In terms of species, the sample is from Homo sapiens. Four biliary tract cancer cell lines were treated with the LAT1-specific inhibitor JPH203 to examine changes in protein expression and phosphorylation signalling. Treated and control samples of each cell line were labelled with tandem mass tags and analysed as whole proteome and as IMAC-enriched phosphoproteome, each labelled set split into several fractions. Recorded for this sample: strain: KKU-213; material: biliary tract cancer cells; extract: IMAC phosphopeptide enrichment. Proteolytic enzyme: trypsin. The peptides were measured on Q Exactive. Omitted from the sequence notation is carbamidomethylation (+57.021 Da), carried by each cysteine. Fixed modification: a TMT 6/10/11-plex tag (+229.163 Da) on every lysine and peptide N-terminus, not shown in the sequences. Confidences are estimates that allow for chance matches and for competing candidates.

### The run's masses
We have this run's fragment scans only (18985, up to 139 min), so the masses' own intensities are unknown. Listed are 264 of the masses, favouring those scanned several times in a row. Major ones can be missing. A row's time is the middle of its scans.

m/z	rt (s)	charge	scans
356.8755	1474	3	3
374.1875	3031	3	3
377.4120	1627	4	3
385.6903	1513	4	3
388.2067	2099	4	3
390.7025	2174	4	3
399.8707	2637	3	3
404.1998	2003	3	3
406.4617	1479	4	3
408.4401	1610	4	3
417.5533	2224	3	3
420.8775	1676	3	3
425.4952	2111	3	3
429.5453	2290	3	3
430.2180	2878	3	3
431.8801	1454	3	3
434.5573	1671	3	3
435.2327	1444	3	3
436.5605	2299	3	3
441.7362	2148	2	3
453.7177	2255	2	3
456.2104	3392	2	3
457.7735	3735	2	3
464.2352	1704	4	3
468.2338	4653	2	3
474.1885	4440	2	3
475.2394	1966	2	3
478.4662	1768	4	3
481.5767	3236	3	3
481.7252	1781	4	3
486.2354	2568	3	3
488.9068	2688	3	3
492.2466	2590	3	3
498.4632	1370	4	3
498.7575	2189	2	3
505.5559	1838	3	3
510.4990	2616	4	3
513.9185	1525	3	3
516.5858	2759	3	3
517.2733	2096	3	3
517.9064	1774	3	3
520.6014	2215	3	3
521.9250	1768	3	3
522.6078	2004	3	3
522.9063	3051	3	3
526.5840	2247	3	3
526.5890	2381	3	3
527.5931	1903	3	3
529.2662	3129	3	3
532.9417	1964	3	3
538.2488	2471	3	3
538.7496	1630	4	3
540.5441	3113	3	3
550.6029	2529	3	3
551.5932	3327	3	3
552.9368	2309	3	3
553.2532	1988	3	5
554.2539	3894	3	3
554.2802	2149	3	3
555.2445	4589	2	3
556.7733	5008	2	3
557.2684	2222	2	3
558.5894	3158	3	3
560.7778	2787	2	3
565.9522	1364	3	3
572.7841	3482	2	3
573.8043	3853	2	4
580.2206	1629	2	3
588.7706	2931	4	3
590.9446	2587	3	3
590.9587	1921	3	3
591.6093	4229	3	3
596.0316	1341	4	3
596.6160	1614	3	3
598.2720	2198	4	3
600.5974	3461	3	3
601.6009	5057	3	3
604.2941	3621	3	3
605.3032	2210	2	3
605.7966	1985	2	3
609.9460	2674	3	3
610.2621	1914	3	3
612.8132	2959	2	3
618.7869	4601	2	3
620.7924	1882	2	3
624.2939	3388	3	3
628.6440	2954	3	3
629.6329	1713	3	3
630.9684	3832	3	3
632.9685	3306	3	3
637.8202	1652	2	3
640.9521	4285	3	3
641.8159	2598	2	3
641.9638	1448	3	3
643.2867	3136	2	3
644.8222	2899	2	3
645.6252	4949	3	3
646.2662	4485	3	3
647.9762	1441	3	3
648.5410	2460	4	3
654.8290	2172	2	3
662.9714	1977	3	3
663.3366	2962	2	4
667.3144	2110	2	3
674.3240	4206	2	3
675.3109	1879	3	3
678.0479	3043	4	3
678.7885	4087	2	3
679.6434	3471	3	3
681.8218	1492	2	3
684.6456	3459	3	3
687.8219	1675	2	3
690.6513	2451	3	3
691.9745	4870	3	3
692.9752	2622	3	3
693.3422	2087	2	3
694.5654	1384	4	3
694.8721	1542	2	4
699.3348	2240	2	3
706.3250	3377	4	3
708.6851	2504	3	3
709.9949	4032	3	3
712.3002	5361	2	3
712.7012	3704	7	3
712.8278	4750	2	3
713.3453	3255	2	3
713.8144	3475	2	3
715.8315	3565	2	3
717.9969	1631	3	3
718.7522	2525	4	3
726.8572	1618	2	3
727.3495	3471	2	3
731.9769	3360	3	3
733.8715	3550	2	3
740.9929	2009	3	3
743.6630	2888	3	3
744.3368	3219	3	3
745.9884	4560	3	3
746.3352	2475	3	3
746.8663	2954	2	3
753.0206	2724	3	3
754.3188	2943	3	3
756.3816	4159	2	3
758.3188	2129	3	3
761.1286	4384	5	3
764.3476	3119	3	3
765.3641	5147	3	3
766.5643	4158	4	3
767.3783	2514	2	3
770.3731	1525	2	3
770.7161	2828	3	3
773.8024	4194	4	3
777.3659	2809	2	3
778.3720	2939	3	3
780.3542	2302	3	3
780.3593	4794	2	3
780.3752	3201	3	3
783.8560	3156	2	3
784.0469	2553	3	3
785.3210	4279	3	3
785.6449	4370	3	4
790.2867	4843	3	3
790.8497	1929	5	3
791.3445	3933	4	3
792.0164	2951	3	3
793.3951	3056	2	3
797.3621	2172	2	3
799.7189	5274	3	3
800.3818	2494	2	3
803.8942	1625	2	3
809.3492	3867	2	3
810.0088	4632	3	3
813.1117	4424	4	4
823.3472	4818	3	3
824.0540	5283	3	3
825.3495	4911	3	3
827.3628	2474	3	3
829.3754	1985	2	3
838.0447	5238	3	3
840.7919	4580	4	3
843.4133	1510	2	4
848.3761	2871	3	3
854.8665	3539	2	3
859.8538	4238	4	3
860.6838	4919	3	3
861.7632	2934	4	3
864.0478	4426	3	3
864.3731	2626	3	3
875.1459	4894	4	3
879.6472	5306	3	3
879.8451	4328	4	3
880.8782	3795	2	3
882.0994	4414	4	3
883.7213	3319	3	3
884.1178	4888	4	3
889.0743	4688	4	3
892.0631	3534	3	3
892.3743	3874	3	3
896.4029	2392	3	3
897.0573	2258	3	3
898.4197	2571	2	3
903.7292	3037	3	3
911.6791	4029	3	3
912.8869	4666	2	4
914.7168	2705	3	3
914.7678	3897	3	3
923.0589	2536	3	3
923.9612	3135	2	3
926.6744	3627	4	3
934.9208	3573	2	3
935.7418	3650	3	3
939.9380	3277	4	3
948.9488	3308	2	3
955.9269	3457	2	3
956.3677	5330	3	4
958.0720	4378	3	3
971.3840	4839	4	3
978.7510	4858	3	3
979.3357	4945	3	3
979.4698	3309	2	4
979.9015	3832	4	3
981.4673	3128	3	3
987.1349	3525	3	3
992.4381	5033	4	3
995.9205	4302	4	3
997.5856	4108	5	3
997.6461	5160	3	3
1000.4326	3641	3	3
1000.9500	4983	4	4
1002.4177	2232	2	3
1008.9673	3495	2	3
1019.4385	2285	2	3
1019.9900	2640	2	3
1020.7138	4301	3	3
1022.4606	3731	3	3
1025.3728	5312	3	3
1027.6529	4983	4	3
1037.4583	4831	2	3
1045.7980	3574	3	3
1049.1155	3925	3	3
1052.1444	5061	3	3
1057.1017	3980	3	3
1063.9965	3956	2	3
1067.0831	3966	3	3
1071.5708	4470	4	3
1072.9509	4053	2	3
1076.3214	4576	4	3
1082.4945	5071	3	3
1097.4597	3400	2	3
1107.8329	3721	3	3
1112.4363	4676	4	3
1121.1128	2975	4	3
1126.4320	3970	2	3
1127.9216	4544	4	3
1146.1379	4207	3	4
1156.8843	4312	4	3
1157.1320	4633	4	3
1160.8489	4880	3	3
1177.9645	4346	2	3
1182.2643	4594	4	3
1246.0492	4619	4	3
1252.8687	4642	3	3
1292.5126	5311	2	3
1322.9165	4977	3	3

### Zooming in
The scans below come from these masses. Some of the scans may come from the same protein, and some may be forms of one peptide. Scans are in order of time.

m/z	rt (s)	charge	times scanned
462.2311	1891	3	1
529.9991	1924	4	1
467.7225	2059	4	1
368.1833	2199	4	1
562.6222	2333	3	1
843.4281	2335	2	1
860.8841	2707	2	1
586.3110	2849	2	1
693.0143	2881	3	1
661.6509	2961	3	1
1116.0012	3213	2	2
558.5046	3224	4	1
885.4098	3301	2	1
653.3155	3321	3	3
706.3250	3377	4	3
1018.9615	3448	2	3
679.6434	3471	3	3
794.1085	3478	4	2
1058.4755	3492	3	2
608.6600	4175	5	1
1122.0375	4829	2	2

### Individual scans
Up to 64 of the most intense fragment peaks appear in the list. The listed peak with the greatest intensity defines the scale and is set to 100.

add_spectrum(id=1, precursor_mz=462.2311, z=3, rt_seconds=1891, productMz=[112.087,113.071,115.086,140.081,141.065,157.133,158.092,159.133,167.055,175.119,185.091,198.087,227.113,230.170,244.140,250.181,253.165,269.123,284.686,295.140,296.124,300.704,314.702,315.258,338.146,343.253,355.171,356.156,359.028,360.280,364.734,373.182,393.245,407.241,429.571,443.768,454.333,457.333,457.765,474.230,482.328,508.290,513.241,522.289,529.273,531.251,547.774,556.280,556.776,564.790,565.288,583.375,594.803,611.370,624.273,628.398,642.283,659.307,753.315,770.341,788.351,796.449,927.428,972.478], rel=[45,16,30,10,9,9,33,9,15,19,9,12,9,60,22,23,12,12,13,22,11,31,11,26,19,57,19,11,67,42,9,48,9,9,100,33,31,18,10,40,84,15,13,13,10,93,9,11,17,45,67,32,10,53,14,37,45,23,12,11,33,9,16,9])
Assignments:
y1+ 175.119
b1+ 343.253
b2++ 250.181
b3+ 628.398
b3++ 314.702
b5++ 407.241
b6++ 457.765
b7++ 522.289
y1-NH3+ 158.092
y2-H3PO4+ 244.140
y3-H3PO4+ 373.182
y4-H3PO4+ 474.230
y5-H3PO4+ 531.251
y6-H3PO4+ 659.307
y7-H3PO4+ 788.351
b2-NH3+ 482.328
b3-NH3+ 611.370
b5-NH3+ 796.449
a1+ 315.258
precursor-H3PO4+++ 429.571
immonium R-NH3 112.087
tag ion 230.170
Top candidate: LREQGTES(ph)R (very high)
Source protein: Lamina-associated polypeptide 2, isoforms beta/gamma (TMPO, P42167)

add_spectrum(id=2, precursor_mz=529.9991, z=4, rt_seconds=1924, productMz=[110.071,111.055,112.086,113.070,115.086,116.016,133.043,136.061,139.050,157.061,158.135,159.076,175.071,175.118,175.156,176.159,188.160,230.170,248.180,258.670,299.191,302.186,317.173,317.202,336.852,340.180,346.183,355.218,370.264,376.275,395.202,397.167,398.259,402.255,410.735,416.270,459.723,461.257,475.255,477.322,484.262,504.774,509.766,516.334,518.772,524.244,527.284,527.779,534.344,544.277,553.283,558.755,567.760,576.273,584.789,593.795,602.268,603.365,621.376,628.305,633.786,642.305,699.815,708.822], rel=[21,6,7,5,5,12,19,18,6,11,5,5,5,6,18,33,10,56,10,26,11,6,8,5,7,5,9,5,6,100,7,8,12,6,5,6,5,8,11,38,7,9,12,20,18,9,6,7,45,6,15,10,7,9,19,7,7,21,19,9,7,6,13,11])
Assignments:
y1+ 376.275
y2+ 477.322
y3+ 534.344
y4+ 621.376
b1+ 397.167
b4++ 395.202
b5++ 459.723
b6++ 524.244
b7++ 567.760
y3-H2O+ 516.334
y3-H2O++ 258.670
y4-H2O+ 603.365
y4-H2O++ 302.186
b2-H3PO4+ 398.259
b5-H3PO4++ 410.735
b6-H3PO4++ 475.255
b7-H3PO4++ 518.772
b7-H2O++ 558.755
b9-H3PO4++ 642.305
b10-H3PO4++ 699.815
int(GT) 159.076
immonium H 110.071
immonium R-NH3 112.086
immonium C(cam) 133.043
tag ion 230.170
Top candidate: S(ph)VHREESCSDSGTK (very high)
Source protein: Calmodulin-regulated spectrin-associated protein 1 (CAMSAP1, Q5T5Y3)

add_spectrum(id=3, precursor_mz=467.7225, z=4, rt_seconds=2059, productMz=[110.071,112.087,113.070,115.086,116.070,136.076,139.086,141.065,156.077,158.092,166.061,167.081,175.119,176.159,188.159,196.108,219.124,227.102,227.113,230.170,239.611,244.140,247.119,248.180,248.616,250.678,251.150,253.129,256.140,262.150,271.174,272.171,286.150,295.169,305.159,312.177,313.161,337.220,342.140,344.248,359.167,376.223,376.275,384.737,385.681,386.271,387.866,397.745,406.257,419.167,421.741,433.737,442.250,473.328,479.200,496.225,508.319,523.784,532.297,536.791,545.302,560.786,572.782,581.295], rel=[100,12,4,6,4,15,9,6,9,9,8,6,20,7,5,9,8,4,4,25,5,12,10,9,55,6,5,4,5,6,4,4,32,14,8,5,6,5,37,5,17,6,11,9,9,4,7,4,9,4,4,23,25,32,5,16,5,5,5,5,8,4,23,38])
Assignments:
y1+ 175.119
b1+ 386.271
b4++ 384.737
b5++ 442.250
b5+++ 295.169
b6++ 523.784
b7++ 581.295
b7+++ 387.866
y1-NH3+ 158.092
y2-H3PO4+ 244.140
y3-H3PO4+ 359.167
y4-H3PO4+ 496.225
y4-H3PO4++ 248.616
y5-H3PO4++ 305.159
b4-NH3++ 376.223
b5-NH3++ 433.737
b7-NH3++ 572.782
int(PE) 227.102
int(IH) 251.150
immonium H 110.071
immonium R-NH3 112.087
immonium Y 136.076
tag ion 230.170
Top candidate: RRPEDYDIHN(deam)S(ph)R (high)
Source protein: YTH domain-containing protein 1 (YTHDC1, Q96MU7)

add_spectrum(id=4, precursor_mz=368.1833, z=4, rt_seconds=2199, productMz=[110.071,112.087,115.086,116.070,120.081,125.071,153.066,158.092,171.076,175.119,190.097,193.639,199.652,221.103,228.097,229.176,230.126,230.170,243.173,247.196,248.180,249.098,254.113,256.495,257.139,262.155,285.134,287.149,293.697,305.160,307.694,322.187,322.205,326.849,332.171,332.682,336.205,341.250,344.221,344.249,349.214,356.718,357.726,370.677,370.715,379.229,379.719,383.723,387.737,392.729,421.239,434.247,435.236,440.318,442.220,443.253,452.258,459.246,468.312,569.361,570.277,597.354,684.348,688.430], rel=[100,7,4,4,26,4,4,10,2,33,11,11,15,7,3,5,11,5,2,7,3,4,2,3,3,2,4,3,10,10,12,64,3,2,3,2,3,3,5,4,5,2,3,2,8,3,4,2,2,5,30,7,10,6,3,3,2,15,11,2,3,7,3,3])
Assignments:
y1+ 175.119
y2+ 322.187
y3+ 459.246
y3++ 230.126
b1++ 193.639
b2++ 243.173
b3++ 307.694
y1-NH3+ 158.092
y2-NH3+ 305.160
y3-NH3+ 442.220
y4-H2O+ 570.277
b2-NH3+ 468.312
b3-NH3+ 597.354
b4-H3PO4++ 349.214
b5-H3PO4++ 392.729
int(HF-CO) 257.139
int(HF) 285.134
immonium H 110.071
immonium R-NH3 112.087
immonium F 120.081
tag ion 230.170
Top candidate: RVET(ph)SEHFR (moderate); RVETS(ph)EHFR (very low)
Positional isomers that this scan does not fully resolve.
Source protein: Lamina-associated polypeptide 2, isoforms beta/gamma (TMPO, P42167)

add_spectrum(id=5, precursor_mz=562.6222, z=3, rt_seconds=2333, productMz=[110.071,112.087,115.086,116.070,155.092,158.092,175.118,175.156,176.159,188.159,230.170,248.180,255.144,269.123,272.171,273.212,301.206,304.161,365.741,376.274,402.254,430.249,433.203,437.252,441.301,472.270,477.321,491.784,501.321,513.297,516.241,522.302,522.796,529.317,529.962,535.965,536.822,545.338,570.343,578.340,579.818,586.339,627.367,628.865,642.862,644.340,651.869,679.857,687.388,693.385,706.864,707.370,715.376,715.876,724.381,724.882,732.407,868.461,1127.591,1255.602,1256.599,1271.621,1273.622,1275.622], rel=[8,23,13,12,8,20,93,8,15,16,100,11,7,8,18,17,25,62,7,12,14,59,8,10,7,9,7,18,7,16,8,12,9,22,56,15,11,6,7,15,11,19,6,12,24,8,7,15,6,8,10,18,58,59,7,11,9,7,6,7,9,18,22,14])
Assignments:
y1+ 175.118
y2+ 304.161
y3+ 433.203
y8+ 1256.599
b1+ 301.206
b2+ 430.249
b3+ 529.317
b4+ 586.339
b5+ 715.376
b6++ 536.822
y1-NH3+ 158.092
y4-H3PO4+ 516.241
y5-H3PO4++ 437.252
y8-H3PO4++ 579.818
y9-H3PO4++ 644.340
b7-H3PO4++ 578.340
b8-H3PO4++ 642.862
a1+ 273.212
a2+ 402.254
a3+ 501.321
a5+ 687.388
precursor-H3PO4+++ 529.962
immonium R-NH3 112.087
tag ion 230.170
Top candidate: AEVGEKT(ph)EER (very high)
Source protein: Lamina-associated polypeptide 2, isoforms beta/gamma (TMPO, P42167)

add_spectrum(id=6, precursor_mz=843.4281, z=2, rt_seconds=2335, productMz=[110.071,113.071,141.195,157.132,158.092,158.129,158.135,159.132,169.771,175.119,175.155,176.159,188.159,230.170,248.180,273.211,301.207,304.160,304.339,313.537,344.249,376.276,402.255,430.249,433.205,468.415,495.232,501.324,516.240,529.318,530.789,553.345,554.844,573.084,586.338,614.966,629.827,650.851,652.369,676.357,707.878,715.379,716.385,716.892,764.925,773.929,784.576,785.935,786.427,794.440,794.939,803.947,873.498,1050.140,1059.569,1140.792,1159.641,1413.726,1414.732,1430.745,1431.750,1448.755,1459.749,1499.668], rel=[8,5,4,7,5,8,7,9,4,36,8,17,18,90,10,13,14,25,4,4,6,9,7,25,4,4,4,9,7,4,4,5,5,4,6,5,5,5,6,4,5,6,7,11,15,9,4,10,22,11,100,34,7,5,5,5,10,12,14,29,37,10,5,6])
The same neutral mass as scan 5, in a different charge state and at about the same time. Shared peaks include that scan's b1+, b2+, b3+, b4+, b5+, y1+, y2+ and y3+.
Assignments:
y1+ 175.119
y2+ 304.160
y3+ 433.205
b1+ 301.207
b2+ 430.249
b3+ 529.318
b4+ 586.338
b5+ 715.379
y1-NH3+ 158.092
y4-H3PO4+ 516.240
y5-H3PO4+ 873.498
y7-H3PO4+ 1059.569
a1+ 273.211
a2+ 402.255
a3+ 501.324
precursor-H3PO4++ 794.440
tag ion 230.170
Top candidate: AEVGEKT(ph)EER (very high)
Source protein: Lamina-associated polypeptide 2, isoforms beta/gamma (TMPO, P42167)

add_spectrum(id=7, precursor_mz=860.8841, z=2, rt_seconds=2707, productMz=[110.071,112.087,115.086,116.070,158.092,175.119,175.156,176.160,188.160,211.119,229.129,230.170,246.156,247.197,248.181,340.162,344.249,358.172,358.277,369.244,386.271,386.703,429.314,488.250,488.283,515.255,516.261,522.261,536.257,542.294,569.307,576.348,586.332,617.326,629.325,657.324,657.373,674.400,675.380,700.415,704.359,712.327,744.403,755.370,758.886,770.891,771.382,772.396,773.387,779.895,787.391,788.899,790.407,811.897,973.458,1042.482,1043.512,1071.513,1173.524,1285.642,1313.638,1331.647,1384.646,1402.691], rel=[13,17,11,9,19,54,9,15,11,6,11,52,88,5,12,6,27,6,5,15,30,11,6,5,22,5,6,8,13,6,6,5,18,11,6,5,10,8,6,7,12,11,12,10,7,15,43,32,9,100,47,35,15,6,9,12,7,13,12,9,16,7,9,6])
Assignments:
y1+ 175.119
y2+ 246.156
y4+ 488.283
y5+ 617.326
b1+ 386.271
b4+ 675.380
b5+ 790.407
y1-NH3+ 158.092
y2-NH3+ 229.129
y3-NH3+ 358.172
b3-H2O+ 586.332
b4-H2O+ 657.373
b5-H2O+ 772.396
b5-NH3+ 773.387
a1+ 358.277
a3+ 576.348
precursor-H3PO4++ 811.897
immonium R-NH3 112.087
tag ion 230.170
Top candidate: RMSADM(ox)S(ph)EIEAR (low); RMS(ph)ADM(ox)SEIEAR (low)
Positional isomers that this scan does not fully resolve.
Source protein: Mitogen-activated protein kinase kinase kinase 7 (MAP3K7, O43318)

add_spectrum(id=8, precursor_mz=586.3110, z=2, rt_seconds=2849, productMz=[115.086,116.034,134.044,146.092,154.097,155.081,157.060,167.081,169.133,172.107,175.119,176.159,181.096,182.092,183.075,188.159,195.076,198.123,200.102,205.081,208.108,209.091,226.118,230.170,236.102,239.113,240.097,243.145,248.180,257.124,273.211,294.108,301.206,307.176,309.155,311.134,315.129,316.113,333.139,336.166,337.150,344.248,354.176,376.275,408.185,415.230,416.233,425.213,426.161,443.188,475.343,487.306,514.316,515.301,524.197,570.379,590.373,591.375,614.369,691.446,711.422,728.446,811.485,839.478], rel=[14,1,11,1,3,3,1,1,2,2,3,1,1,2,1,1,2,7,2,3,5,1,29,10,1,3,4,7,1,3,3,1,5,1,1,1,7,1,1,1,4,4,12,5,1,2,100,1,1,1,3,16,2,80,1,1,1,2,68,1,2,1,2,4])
Assignments:
y1+ 134.044
y2+ 205.081
y3+ 333.139
b1+ 301.206
b2+ 416.233
b3+ 515.301
b4+ 614.369
b5+ 711.422
b6+ 839.478
y1-H2O+ 116.034
y3-H2O+ 315.129
y3-NH3+ 316.113
y4-H2O+ 443.188
a1+ 273.211
a3+ 487.306
a6+ 811.485
int(QA-CO) 172.107
int(PQ-CO) 198.123
int(QA) 200.102
int(PQ) 226.118
int(QQ) 257.124
int(PQQ) 354.176
int(PQQA) 425.213
tag ion 230.170
Top candidate: ADVVPQQAD (very high)
Source protein: Calmodulin-regulated spectrin-associated protein 1 (CAMSAP1, Q5T5Y3)

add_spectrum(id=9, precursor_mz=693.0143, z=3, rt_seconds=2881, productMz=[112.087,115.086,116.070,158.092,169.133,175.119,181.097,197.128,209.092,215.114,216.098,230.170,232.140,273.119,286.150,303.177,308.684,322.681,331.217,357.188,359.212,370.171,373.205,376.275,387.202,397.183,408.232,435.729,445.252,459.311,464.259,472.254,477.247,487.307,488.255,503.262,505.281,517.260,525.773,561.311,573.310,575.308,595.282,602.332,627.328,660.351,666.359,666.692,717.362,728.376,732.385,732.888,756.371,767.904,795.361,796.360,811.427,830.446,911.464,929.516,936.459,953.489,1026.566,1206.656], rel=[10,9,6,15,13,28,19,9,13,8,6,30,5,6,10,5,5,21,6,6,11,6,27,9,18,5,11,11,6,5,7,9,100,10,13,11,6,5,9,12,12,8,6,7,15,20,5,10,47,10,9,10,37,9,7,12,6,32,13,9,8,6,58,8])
Assignments:
y1+ 175.119
y2+ 232.140
y3+ 303.177
y5+ 445.252
y7+ 573.310
y9+ 717.362
y10+ 830.446
y11+ 929.516
y12+ 1026.566
b1+ 359.212
b2+ 488.255
b3++ 322.681
b4++ 387.202
b5++ 435.729
y1-NH3+ 158.092
y2-NH3+ 215.114
y3-NH3+ 286.150
y4-NH3+ 357.188
y14-H3PO4+ 1206.656
b3-NH3+ 627.328
b4-NH3+ 756.371
b6-H3PO4+ 953.489
b6-H3PO4++ 477.247
b7-H3PO4++ 525.773
b8-H3PO4++ 575.308
b12-H3PO4++ 732.385
b13-H3PO4++ 767.904
a1+ 331.217
int(PV-CO) 169.133
int(PV) 197.128
int(SGA) 216.098
int(GSGA) 273.119
immonium R-NH3 112.087
tag ion 230.170
b12-H3PO4++ M+1 732.888
Top candidate: EEREPT(ph)PVLGSGAAAAGR (very high)
Source protein: Lamina-associated polypeptide 2, isoforms beta/gamma (TMPO, P42167)

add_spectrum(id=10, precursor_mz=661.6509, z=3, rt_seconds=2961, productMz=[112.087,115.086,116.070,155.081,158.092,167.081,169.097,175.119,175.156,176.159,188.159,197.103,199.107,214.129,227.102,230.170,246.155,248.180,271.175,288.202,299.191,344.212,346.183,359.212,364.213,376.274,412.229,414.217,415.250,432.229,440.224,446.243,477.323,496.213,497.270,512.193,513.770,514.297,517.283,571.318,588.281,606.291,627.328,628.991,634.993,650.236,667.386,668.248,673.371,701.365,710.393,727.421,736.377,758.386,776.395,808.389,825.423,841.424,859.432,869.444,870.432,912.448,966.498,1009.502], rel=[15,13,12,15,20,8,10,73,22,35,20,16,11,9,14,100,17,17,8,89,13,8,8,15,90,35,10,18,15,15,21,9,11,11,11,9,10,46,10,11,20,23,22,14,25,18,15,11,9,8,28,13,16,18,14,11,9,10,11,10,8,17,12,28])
Assignments:
y1+ 175.119
y2+ 288.202
y4+ 514.297
y6+ 727.421
y6++ 364.213
y9++ 513.770
y14++ 736.377
b2+ 512.193
y1-NH3+ 158.092
y2-NH3+ 271.175
y4-NH3+ 497.270
y6-NH3+ 710.393
y7-NH3+ 825.423
y8-NH3+ 912.448
y9-NH3+ 1009.502
b2-H3PO4+ 414.217
b4-H3PO4+ 588.281
b4-H2O+ 668.248
b5-H3PO4+ 701.365
b6-H3PO4+ 758.386
b7-H3PO4+ 859.432
precursor-H3PO4+++ 628.991
int(TP) 199.107
int(GR) 214.129
int(PE) 227.102
int(GRPE) 440.224
immonium R-NH3 112.087
tag ion 230.170
Top candidate: S(ph)DSSLGTPSDGRPELR (moderate); SDSSLGT(ph)PSDGRPELR (very low)
Positional isomers that this scan does not fully resolve.
Source protein: Cdc42-interacting protein 4 (TRIP10, Q15642)

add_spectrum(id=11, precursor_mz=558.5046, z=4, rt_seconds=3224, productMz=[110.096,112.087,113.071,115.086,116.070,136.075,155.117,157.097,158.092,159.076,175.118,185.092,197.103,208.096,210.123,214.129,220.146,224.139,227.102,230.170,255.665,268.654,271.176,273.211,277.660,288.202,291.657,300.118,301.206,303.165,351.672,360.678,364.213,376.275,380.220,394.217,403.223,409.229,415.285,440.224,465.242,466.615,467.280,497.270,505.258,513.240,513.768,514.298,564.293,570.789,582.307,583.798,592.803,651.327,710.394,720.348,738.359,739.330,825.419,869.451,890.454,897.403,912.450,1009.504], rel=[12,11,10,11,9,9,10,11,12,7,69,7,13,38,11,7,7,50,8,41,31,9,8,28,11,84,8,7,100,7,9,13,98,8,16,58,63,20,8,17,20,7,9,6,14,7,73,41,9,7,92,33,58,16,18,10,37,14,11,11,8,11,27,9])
Assignments:
y1+ 175.118
y2+ 288.202
y4+ 514.298
y5+++ 224.139
y6++ 364.213
y8++ 465.242
y9++ 513.768
y10++ 564.293
y11++ 592.803
b1+ 301.206
y1-NH3+ 158.092
y2-NH3+ 271.176
y4-NH3+ 497.270
y6-NH3+ 710.394
y7-NH3+ 825.419
y8-NH3+ 912.450
y9-NH3+ 1009.504
y9-NH3++ 505.258
y11-H2O++ 583.798
b3-H3PO4+ 467.280
b4-H3PO4+ 582.307
a1+ 273.211
int(PS-CO) 157.097
int(GT) 159.076
int(PS) 185.092
int(GR) 214.129
int(PE) 227.102
int(PSD) 300.118
int(GRPE) 440.224
int(PSDGR) 513.240
immonium R-NH3 112.087
tag ion 230.170
Top candidate: APS(ph)DSS(ph)LGTPSDGRPELR (low); APS(ph)DS(ph)SLGTPSDGRPELR (very low); APS(ph)DSSLGT(ph)PSDGRPELR (very low)
Positional isomers that this scan does not fully resolve.
Source protein: Cdc42-interacting protein 4 (TRIP10, Q15642)

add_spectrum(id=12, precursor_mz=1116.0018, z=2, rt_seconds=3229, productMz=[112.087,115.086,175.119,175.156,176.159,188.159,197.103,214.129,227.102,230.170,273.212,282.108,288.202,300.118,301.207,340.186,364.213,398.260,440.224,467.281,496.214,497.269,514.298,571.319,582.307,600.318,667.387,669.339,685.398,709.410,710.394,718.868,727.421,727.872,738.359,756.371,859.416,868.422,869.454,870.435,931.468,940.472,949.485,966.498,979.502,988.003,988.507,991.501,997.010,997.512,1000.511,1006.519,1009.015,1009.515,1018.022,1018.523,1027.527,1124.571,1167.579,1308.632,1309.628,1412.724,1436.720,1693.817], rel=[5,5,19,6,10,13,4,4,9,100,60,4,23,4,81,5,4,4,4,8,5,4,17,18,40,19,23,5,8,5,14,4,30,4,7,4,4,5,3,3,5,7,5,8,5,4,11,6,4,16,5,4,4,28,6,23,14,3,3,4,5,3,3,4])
Assignments:
y1+ 175.119
y2+ 288.202
y4+ 514.298
y6+ 727.421
b1+ 301.207
b2+ 398.260
b4+ 600.318
y4-NH3+ 497.269
y6-H2O+ 709.410
y6-NH3+ 710.394
b3-H2O+ 467.281
b4-H2O+ 582.307
b5-H2O+ 669.339
b6-H2O+ 756.371
b7-H2O+ 869.454
b9-H3PO4+ 1027.527
b10-H3PO4+ 1124.571
a1+ 273.212
int(GR) 214.129
int(PE) 227.102
int(PSD-H2O) 282.108
int(PSD) 300.118
int(PEL) 340.186
int(GRPE) 440.224
immonium R-NH3 112.087
tag ion 230.170
Top candidate: APSDSSLGT(ph)PS(ph)DGRPELR (very low); APSDS(ph)SLGT(ph)PSDGRPELR (very low); APSDS(ph)SLGTPS(ph)DGRPELR (very low); APSDSS(ph)LGT(ph)PSDGRPELR (very low)
Positional isomers that this scan does not fully resolve.
Source protein: Cdc42-interacting protein 4 (TRIP10, Q15642)

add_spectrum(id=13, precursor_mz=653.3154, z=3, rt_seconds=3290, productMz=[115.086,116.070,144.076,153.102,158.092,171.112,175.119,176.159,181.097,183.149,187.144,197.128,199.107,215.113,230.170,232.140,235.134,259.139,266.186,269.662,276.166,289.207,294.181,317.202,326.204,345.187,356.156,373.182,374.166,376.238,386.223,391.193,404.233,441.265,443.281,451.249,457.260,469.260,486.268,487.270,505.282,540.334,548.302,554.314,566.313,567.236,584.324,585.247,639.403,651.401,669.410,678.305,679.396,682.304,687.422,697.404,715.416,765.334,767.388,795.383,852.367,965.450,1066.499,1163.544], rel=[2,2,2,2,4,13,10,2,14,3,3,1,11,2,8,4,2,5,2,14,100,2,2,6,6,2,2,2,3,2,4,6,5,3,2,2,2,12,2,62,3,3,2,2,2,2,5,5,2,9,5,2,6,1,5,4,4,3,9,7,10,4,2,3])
Assignments:
y1+ 175.119
y2+ 276.166
y3+ 391.193
y6+ 678.305
y7+ 765.334
b1+ 317.202
b2+ 404.233
b3+ 505.282
b5+ 715.416
y1-NH3+ 158.092
y2-NH3+ 259.139
y3-H2O+ 373.182
y3-NH3+ 374.166
b2-H2O+ 386.223
b3-H2O+ 487.270
b4-H2O+ 584.324
b5-H2O+ 697.404
a1+ 289.207
a2+ 376.238
a5+ 687.422
int(TP-CO) 171.112
int(TP-H2O) 181.097
int(TP) 199.107
tag ion 230.170
Top candidate: SSTPLPTIS(ph)SSAEN(deam)TR (moderate)
Source protein: Lamina-associated polypeptide 2, isoforms beta/gamma (TMPO, P42167), if the peptide is right

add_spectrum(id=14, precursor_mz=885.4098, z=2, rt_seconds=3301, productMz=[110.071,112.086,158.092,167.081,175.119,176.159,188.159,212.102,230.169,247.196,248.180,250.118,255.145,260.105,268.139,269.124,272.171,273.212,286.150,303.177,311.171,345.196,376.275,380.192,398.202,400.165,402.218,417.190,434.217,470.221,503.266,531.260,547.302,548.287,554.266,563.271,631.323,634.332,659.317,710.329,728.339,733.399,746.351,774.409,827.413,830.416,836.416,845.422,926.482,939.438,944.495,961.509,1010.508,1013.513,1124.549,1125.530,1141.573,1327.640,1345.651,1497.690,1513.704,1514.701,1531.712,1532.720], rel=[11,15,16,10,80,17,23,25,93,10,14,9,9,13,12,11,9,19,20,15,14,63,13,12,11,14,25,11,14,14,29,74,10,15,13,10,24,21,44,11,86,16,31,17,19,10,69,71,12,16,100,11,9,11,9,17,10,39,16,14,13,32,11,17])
Assignments:
y1+ 175.119
y2+ 303.177
y3+ 434.217
y4+ 547.302
y5+ 634.332
y6+ 733.399
y8+ 944.495
b1+ 345.196
b2+ 402.218
b3+ 531.260
b4+ 659.317
y1-NH3+ 158.092
y2-NH3+ 286.150
y3-NH3+ 417.190
y7-NH3+ 830.416
y8-H2O+ 926.482
y9-H3PO4+ 1013.513
y10-H3PO4+ 1141.573
y12-H3PO4+ 1327.640
b5-H3PO4+ 728.339
b7-H3PO4+ 939.438
b9-H3PO4+ 1125.530
a3+ 503.266
a4+ 631.323
precursor-H3PO4++ 836.416
int(PN) 212.102
int(MQ) 260.105
int(PNV) 311.171
int(PNVS) 398.202
immonium R-NH3 112.086
tag ion 230.169
Top candidate: DGEQS(ph)PNVSLMQR (very high)
Source protein: DDB1- and CUL4-associated factor 6 (DCAF6, Q58WW2)

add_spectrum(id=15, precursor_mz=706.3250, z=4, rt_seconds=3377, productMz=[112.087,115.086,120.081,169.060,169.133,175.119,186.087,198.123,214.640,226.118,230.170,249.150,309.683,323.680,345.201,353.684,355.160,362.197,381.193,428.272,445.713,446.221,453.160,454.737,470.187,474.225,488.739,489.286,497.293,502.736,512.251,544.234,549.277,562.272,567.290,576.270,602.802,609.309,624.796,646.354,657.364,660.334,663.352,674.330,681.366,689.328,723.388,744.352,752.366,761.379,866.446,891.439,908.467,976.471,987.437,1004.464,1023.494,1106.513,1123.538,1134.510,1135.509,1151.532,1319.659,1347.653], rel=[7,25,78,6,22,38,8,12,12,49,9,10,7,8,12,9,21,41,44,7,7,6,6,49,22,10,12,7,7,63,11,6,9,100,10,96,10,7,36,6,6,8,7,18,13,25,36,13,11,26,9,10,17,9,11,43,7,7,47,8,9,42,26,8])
Assignments: none
Top candidate: not identified

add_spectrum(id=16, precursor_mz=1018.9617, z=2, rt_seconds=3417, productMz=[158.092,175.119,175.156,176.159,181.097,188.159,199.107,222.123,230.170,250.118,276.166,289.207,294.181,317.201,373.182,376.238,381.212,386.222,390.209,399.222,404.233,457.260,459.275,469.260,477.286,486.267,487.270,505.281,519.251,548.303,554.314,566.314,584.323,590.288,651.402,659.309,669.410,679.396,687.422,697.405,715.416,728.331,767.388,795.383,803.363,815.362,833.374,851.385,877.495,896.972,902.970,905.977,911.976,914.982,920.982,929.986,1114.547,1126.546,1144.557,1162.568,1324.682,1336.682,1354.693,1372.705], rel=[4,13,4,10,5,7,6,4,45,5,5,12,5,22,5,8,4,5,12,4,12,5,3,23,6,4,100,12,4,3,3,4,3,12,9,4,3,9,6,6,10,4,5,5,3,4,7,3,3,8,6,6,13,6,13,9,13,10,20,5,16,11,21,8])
Assignments:
y1+ 175.119
y2+ 276.166
y3+ 390.209
y4+ 519.251
y5+ 590.288
b1+ 317.201
b2+ 404.233
b5+ 795.383
y1-NH3+ 158.092
y3-NH3+ 373.182
y6-H3PO4+ 659.309
y8-H3PO4+ 833.374
y11-H3PO4+ 1144.557
y13-H3PO4+ 1354.693
b2-H2O+ 386.222
b3-H3PO4+ 487.270
b4-H3PO4+ 584.323
b5-H3PO4+ 697.405
a1+ 289.207
a2+ 376.238
a5+ 767.388
int(PT-H2O) 181.097
int(PT) 199.107
int(PTIS) 399.222
tag ion 230.170
Top candidate: SST(ph)PLPTISSS(ph)AENTR (moderate); SST(ph)PLPT(ph)ISSSAENTR (very low); SST(ph)PLPTIS(ph)SSAENTR (very low); SST(ph)PLPTISS(ph)SAENTR (very low)
Positional isomers that this scan does not fully resolve.
Source protein: Lamina-associated polypeptide 2, isoforms beta/gamma (TMPO, P42167)

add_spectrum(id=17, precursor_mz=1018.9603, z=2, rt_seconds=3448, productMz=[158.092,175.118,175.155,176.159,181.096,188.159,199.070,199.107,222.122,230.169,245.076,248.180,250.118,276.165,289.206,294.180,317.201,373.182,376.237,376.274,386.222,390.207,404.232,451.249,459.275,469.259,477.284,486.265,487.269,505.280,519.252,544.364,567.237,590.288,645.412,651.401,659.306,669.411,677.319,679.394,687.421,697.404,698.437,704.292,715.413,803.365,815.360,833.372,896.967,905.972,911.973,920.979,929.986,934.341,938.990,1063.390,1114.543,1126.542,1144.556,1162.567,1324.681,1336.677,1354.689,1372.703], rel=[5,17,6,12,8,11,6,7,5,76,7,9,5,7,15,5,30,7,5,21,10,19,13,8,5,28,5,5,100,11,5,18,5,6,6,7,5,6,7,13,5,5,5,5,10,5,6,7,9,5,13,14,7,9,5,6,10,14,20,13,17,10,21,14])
Assignments:
y1+ 175.118
y2+ 276.165
y3+ 390.207
y4+ 519.252
y5+ 590.288
y6+ 677.319
b1+ 317.201
b2+ 404.232
y1-NH3+ 158.092
y3-NH3+ 373.182
y6-H2O+ 659.306
y8-H3PO4+ 833.372
y11-H3PO4+ 1144.556
y13-H3PO4+ 1354.689
b2-H2O+ 386.222
b3-H3PO4+ 487.269
b3-H2O+ 567.237
b5-H3PO4+ 697.404
a1+ 289.206
a2+ 376.237
tag ion 230.169
Top candidate: SST(ph)PLPTISS(ph)SAENTR (very low); SST(ph)PLPTIS(ph)SSAENTR (very low); SST(ph)PLPTISSS(ph)AENTR (very low)
Positional isomers that this scan does not fully resolve.
Source protein: Lamina-associated polypeptide 2, isoforms beta/gamma (TMPO, P42167)

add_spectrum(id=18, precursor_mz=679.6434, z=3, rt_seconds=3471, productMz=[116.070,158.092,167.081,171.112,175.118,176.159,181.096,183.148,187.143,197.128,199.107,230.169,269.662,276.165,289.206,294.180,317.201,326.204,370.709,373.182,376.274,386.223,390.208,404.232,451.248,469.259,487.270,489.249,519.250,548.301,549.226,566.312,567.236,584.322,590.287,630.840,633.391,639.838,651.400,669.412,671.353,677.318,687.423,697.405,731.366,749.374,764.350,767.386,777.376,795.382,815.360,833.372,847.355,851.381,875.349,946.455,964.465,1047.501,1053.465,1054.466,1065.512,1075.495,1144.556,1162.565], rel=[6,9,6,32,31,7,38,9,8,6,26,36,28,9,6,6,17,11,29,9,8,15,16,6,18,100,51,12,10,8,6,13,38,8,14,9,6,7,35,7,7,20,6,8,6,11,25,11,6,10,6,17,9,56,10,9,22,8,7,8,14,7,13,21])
Assignments:
y1+ 175.118
y2+ 276.165
y3+ 390.208
y4+ 519.250
y5+ 590.287
y6+ 677.318
y7+ 764.350
y8+ 851.381
y9+ 964.465
b1+ 317.201
b2+ 404.232
b5+ 795.382
y1-NH3+ 158.092
y3-NH3+ 373.182
y8-H2O+ 833.372
y9-H2O+ 946.455
y10-H3PO4+ 1047.501
y11-H3PO4+ 1144.556
b2-H2O+ 386.223
b3-H3PO4+ 487.270
b3-H2O+ 567.236
b4-H3PO4+ 584.322
b5-H3PO4+ 697.405
b5-H2O+ 777.376
a1+ 289.206
a5+ 767.386
tag ion 230.169
Top candidate: SST(ph)PLPT(ph)ISSSAENTR (moderate); SS(ph)TPLPT(ph)ISSSAENTR (very low); SS(ph)T(ph)PLPTISSSAENTR (very low)
Positional isomers that this scan does not fully resolve.
Source protein: Lamina-associated polypeptide 2, isoforms beta/gamma (TMPO, P42167)

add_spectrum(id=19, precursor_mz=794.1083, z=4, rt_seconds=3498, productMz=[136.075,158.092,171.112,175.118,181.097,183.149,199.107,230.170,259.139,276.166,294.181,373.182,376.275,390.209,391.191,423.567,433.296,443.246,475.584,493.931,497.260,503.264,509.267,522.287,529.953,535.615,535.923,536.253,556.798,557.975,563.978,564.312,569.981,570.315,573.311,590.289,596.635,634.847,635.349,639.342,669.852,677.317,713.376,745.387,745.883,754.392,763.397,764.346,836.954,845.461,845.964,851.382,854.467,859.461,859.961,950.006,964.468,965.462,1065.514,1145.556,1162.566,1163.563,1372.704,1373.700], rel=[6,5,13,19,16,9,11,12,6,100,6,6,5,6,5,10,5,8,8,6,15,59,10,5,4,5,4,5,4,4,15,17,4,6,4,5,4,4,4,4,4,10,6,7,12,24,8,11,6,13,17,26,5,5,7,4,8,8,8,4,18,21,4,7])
Assignments:
y1+ 175.118
y2+ 276.166
y3+ 390.209
y5+ 590.289
y6+ 677.317
y7+ 764.346
y8+ 851.382
y9+ 964.468
y10+ 1065.514
y11+ 1162.566
y13+ 1372.704
b7++ 522.287
y1-NH3+ 158.092
y2-NH3+ 259.139
y3-NH3+ 373.182
b8-H3PO4++ 556.798
b9-H3PO4++ 634.847
tag ion 230.170
b9-H3PO4++ M+1 635.349
y11+ M+1 1163.563
Top candidate: LREQGTES(ph)RS(ph)ST(ph)PLPTISSSAENTR (very low); LREQGTES(ph)RSS(ph)T(ph)PLPTISSSAENTR (very low); LREQGTES(ph)RS(ph)S(ph)TPLPTISSSAENTR (very low); LREQGT(ph)ESRS(ph)ST(ph)PLPTISSSAENTR (very low)
Positional isomers that this scan does not fully resolve.
Source protein: Lamina-associated polypeptide 2, isoforms beta/gamma (TMPO, P42167)

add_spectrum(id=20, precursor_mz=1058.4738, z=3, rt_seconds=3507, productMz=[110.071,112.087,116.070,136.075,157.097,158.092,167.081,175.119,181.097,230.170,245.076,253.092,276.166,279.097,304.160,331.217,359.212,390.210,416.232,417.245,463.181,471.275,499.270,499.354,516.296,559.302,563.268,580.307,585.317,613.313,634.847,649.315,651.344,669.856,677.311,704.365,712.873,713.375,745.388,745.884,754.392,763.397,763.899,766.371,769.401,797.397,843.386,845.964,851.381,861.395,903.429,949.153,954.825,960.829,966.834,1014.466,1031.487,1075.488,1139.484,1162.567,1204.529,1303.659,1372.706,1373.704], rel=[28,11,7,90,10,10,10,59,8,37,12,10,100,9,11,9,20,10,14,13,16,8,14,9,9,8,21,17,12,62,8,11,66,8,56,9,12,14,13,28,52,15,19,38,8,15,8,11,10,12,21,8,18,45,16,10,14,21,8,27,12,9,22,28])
Assignments:
y1+ 175.119
y2+ 276.166
y3+ 390.210
y8+ 851.381
y11+ 1162.567
y13+ 1372.706
b2+ 499.354
y1-NH3+ 158.092
b9-H3PO4++ 634.847
immonium R-NH3 112.087
tag ion 230.170
y13+ M+1 1373.704
Top candidate: LREQGT(ph)ESRSS(ph)T(ph)PLPTISSSAENTR (very low); LREQGT(ph)ESRS(ph)ST(ph)PLPTISSSAENTR (very low); LREQGTES(ph)RSS(ph)T(ph)PLPTISSSAENTR (very low); LREQGTES(ph)RS(ph)ST(ph)PLPTISSSAENTR (very low)
Positional isomers that this scan does not fully resolve.
Source protein: Lamina-associated polypeptide 2, isoforms beta/gamma (TMPO, P42167), if the peptide is right

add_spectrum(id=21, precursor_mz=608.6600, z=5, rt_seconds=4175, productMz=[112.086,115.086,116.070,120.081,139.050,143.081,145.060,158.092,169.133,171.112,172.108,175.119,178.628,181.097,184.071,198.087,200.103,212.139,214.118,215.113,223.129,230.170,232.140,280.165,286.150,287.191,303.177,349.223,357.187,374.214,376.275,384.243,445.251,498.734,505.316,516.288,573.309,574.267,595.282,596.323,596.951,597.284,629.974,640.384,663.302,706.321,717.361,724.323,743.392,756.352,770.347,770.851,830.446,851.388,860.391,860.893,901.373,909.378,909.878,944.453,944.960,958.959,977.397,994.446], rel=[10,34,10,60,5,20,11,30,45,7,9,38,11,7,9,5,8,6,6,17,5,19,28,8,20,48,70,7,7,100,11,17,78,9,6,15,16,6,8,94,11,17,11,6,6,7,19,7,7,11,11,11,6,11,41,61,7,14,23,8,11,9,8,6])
Relative to scan 9, this peptide measures about 962.24 Da heavier. Recurring here: scan 9's y1+, y2+, y3+, y5+, y7+, y9+ and y10+.
Assignments:
y1+ 175.119
y2+ 232.140
y3+ 303.177
y4+ 374.214
y5+ 445.251
y5++ 223.129
y6+ 516.288
y7+ 573.309
y9+ 717.361
y10+ 830.446
b1+ 287.191
b2+ 384.243
b4+ 596.323
b5+ 743.392
y1-NH3+ 158.092
y2-NH3+ 215.113
y3-NH3+ 286.150
y4-NH3+ 357.187
y13-H2O++ 595.282
int(AA-CO) 115.086
int(AA) 143.081
int(GS) 145.060
int(LG) 171.112
int(GAA) 200.103
int(AAA) 214.118
immonium R-NH3 112.086
immonium F 120.081
tag ion 230.170
Top candidate: GPPDFS(ph)S(ph)DEEREPT(ph)PVLGSGAAAAGR (high)
Source protein: Lamina-associated polypeptide 2, isoforms beta/gamma (TMPO, P42167)

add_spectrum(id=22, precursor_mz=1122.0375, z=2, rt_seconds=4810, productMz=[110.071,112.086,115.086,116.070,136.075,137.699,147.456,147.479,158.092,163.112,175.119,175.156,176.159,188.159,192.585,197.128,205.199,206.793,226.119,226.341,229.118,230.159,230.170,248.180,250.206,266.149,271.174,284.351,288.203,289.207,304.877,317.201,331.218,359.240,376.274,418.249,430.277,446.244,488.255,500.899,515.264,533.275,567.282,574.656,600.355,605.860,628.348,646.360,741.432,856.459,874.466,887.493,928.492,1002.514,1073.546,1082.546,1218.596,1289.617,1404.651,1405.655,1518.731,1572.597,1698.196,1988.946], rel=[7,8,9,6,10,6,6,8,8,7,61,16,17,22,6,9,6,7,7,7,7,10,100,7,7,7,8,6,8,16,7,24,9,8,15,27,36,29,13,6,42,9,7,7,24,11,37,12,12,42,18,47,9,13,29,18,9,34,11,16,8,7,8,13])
Assignments:
y1+ 175.119
y2+ 288.203
y3+ 359.240
y4+ 430.277
y8+ 887.493
y9+ 1002.514
y11+ 1218.596
y12+ 1289.617
y13+ 1404.651
b1+ 317.201
b2+ 446.244
y1-NH3+ 158.092
y2-NH3+ 271.174
b3-H3PO4+ 515.264
b4-H3PO4+ 628.348
b5-H3PO4+ 741.432
b6-H3PO4+ 856.459
a1+ 289.207
a2+ 418.249
int(ID) 229.118
immonium R-NH3 112.086
tag ion 230.170
y13+ M+1 1405.655
Top candidate: SES(ph)LIDASEDSQLEAAIR (very high)
Source protein: UBX domain-containing protein 7 (UBXN7, O94888)

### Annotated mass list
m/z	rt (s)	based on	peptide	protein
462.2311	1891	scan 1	LREQGTES(ph)R	TMPO
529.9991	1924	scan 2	S(ph)VHREESCSDSGTK	CAMSAP1
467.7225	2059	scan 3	RRPEDYDIHN(deam)S(ph)R	YTHDC1
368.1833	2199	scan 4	RVET(ph)SEHFR (site uncertain)	TMPO
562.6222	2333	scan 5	AEVGEKT(ph)EER	TMPO
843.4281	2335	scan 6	AEVGEKT(ph)EER	TMPO
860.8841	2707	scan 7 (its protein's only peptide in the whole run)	RMSADM(ox)S(ph)EIEAR (site uncertain)	MAP3K7 (rests on one peptide)
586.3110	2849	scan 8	ADVVPQQAD	CAMSAP1
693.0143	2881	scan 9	EEREPT(ph)PVLGSGAAAAGR	TMPO
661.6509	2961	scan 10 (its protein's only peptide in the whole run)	S(ph)DSSLGTPSDGRPELR (site uncertain)	TRIP10 (rests on one peptide)
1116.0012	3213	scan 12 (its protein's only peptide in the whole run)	APSDSSLGT(ph)PS(ph)DGRPELR (site uncertain)	TRIP10 (rests on one peptide)
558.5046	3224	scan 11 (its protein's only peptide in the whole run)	APS(ph)DSS(ph)LGTPSDGRPELR (site uncertain)	TRIP10 (rests on one peptide)
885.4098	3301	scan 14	DGEQS(ph)PNVSLMQR	DCAF6
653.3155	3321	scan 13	SSTPLPTIS(ph)SSAEN(deam)TR (uncertain)	TMPO, if the peptide is right
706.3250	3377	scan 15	no label	-
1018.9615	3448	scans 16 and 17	SST(ph)PLPTISSS(ph)AENTR (site uncertain)	TMPO
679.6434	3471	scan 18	SST(ph)PLPT(ph)ISSSAENTR (site uncertain)	TMPO
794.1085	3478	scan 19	LREQGTES(ph)RS(ph)ST(ph)PLPTISSSAENTR (site uncertain)	TMPO
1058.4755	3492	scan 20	LREQGT(ph)ESRSS(ph)T(ph)PLPTISSSAENTR (only a guess)	TMPO, if the peptide is right
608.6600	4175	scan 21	GPPDFS(ph)S(ph)DEEREPT(ph)PVLGSGAAAAGR	TMPO
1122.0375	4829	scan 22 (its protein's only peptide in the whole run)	SES(ph)LIDASEDSQLEAAIR	UBXN7 (rests on one peptide)

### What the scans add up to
- Scans 1, 4, 5, 6, 9, 16, 17, 18, 19 and 21: 7 peptides of Lamina-associated polypeptide 2, isoforms beta/gamma (TMPO, P42167). These scans cover residues 61-86, 149-173, 261-269 and 329-338 of its 454 residues. Scans 13 and 20 may belong here too.
- Scans 2 and 8: 2 peptides of Calmodulin-regulated spectrin-associated protein 1 (CAMSAP1, Q5T5Y3). These scans cover residues 548-556 and 1372-1385 of its 1602 residues.
- Scans 10, 11 and 12: 2 peptides of Cdc42-interacting protein 4 (TRIP10, Q15642). These scans cover residues 294-311 of its 601 residues.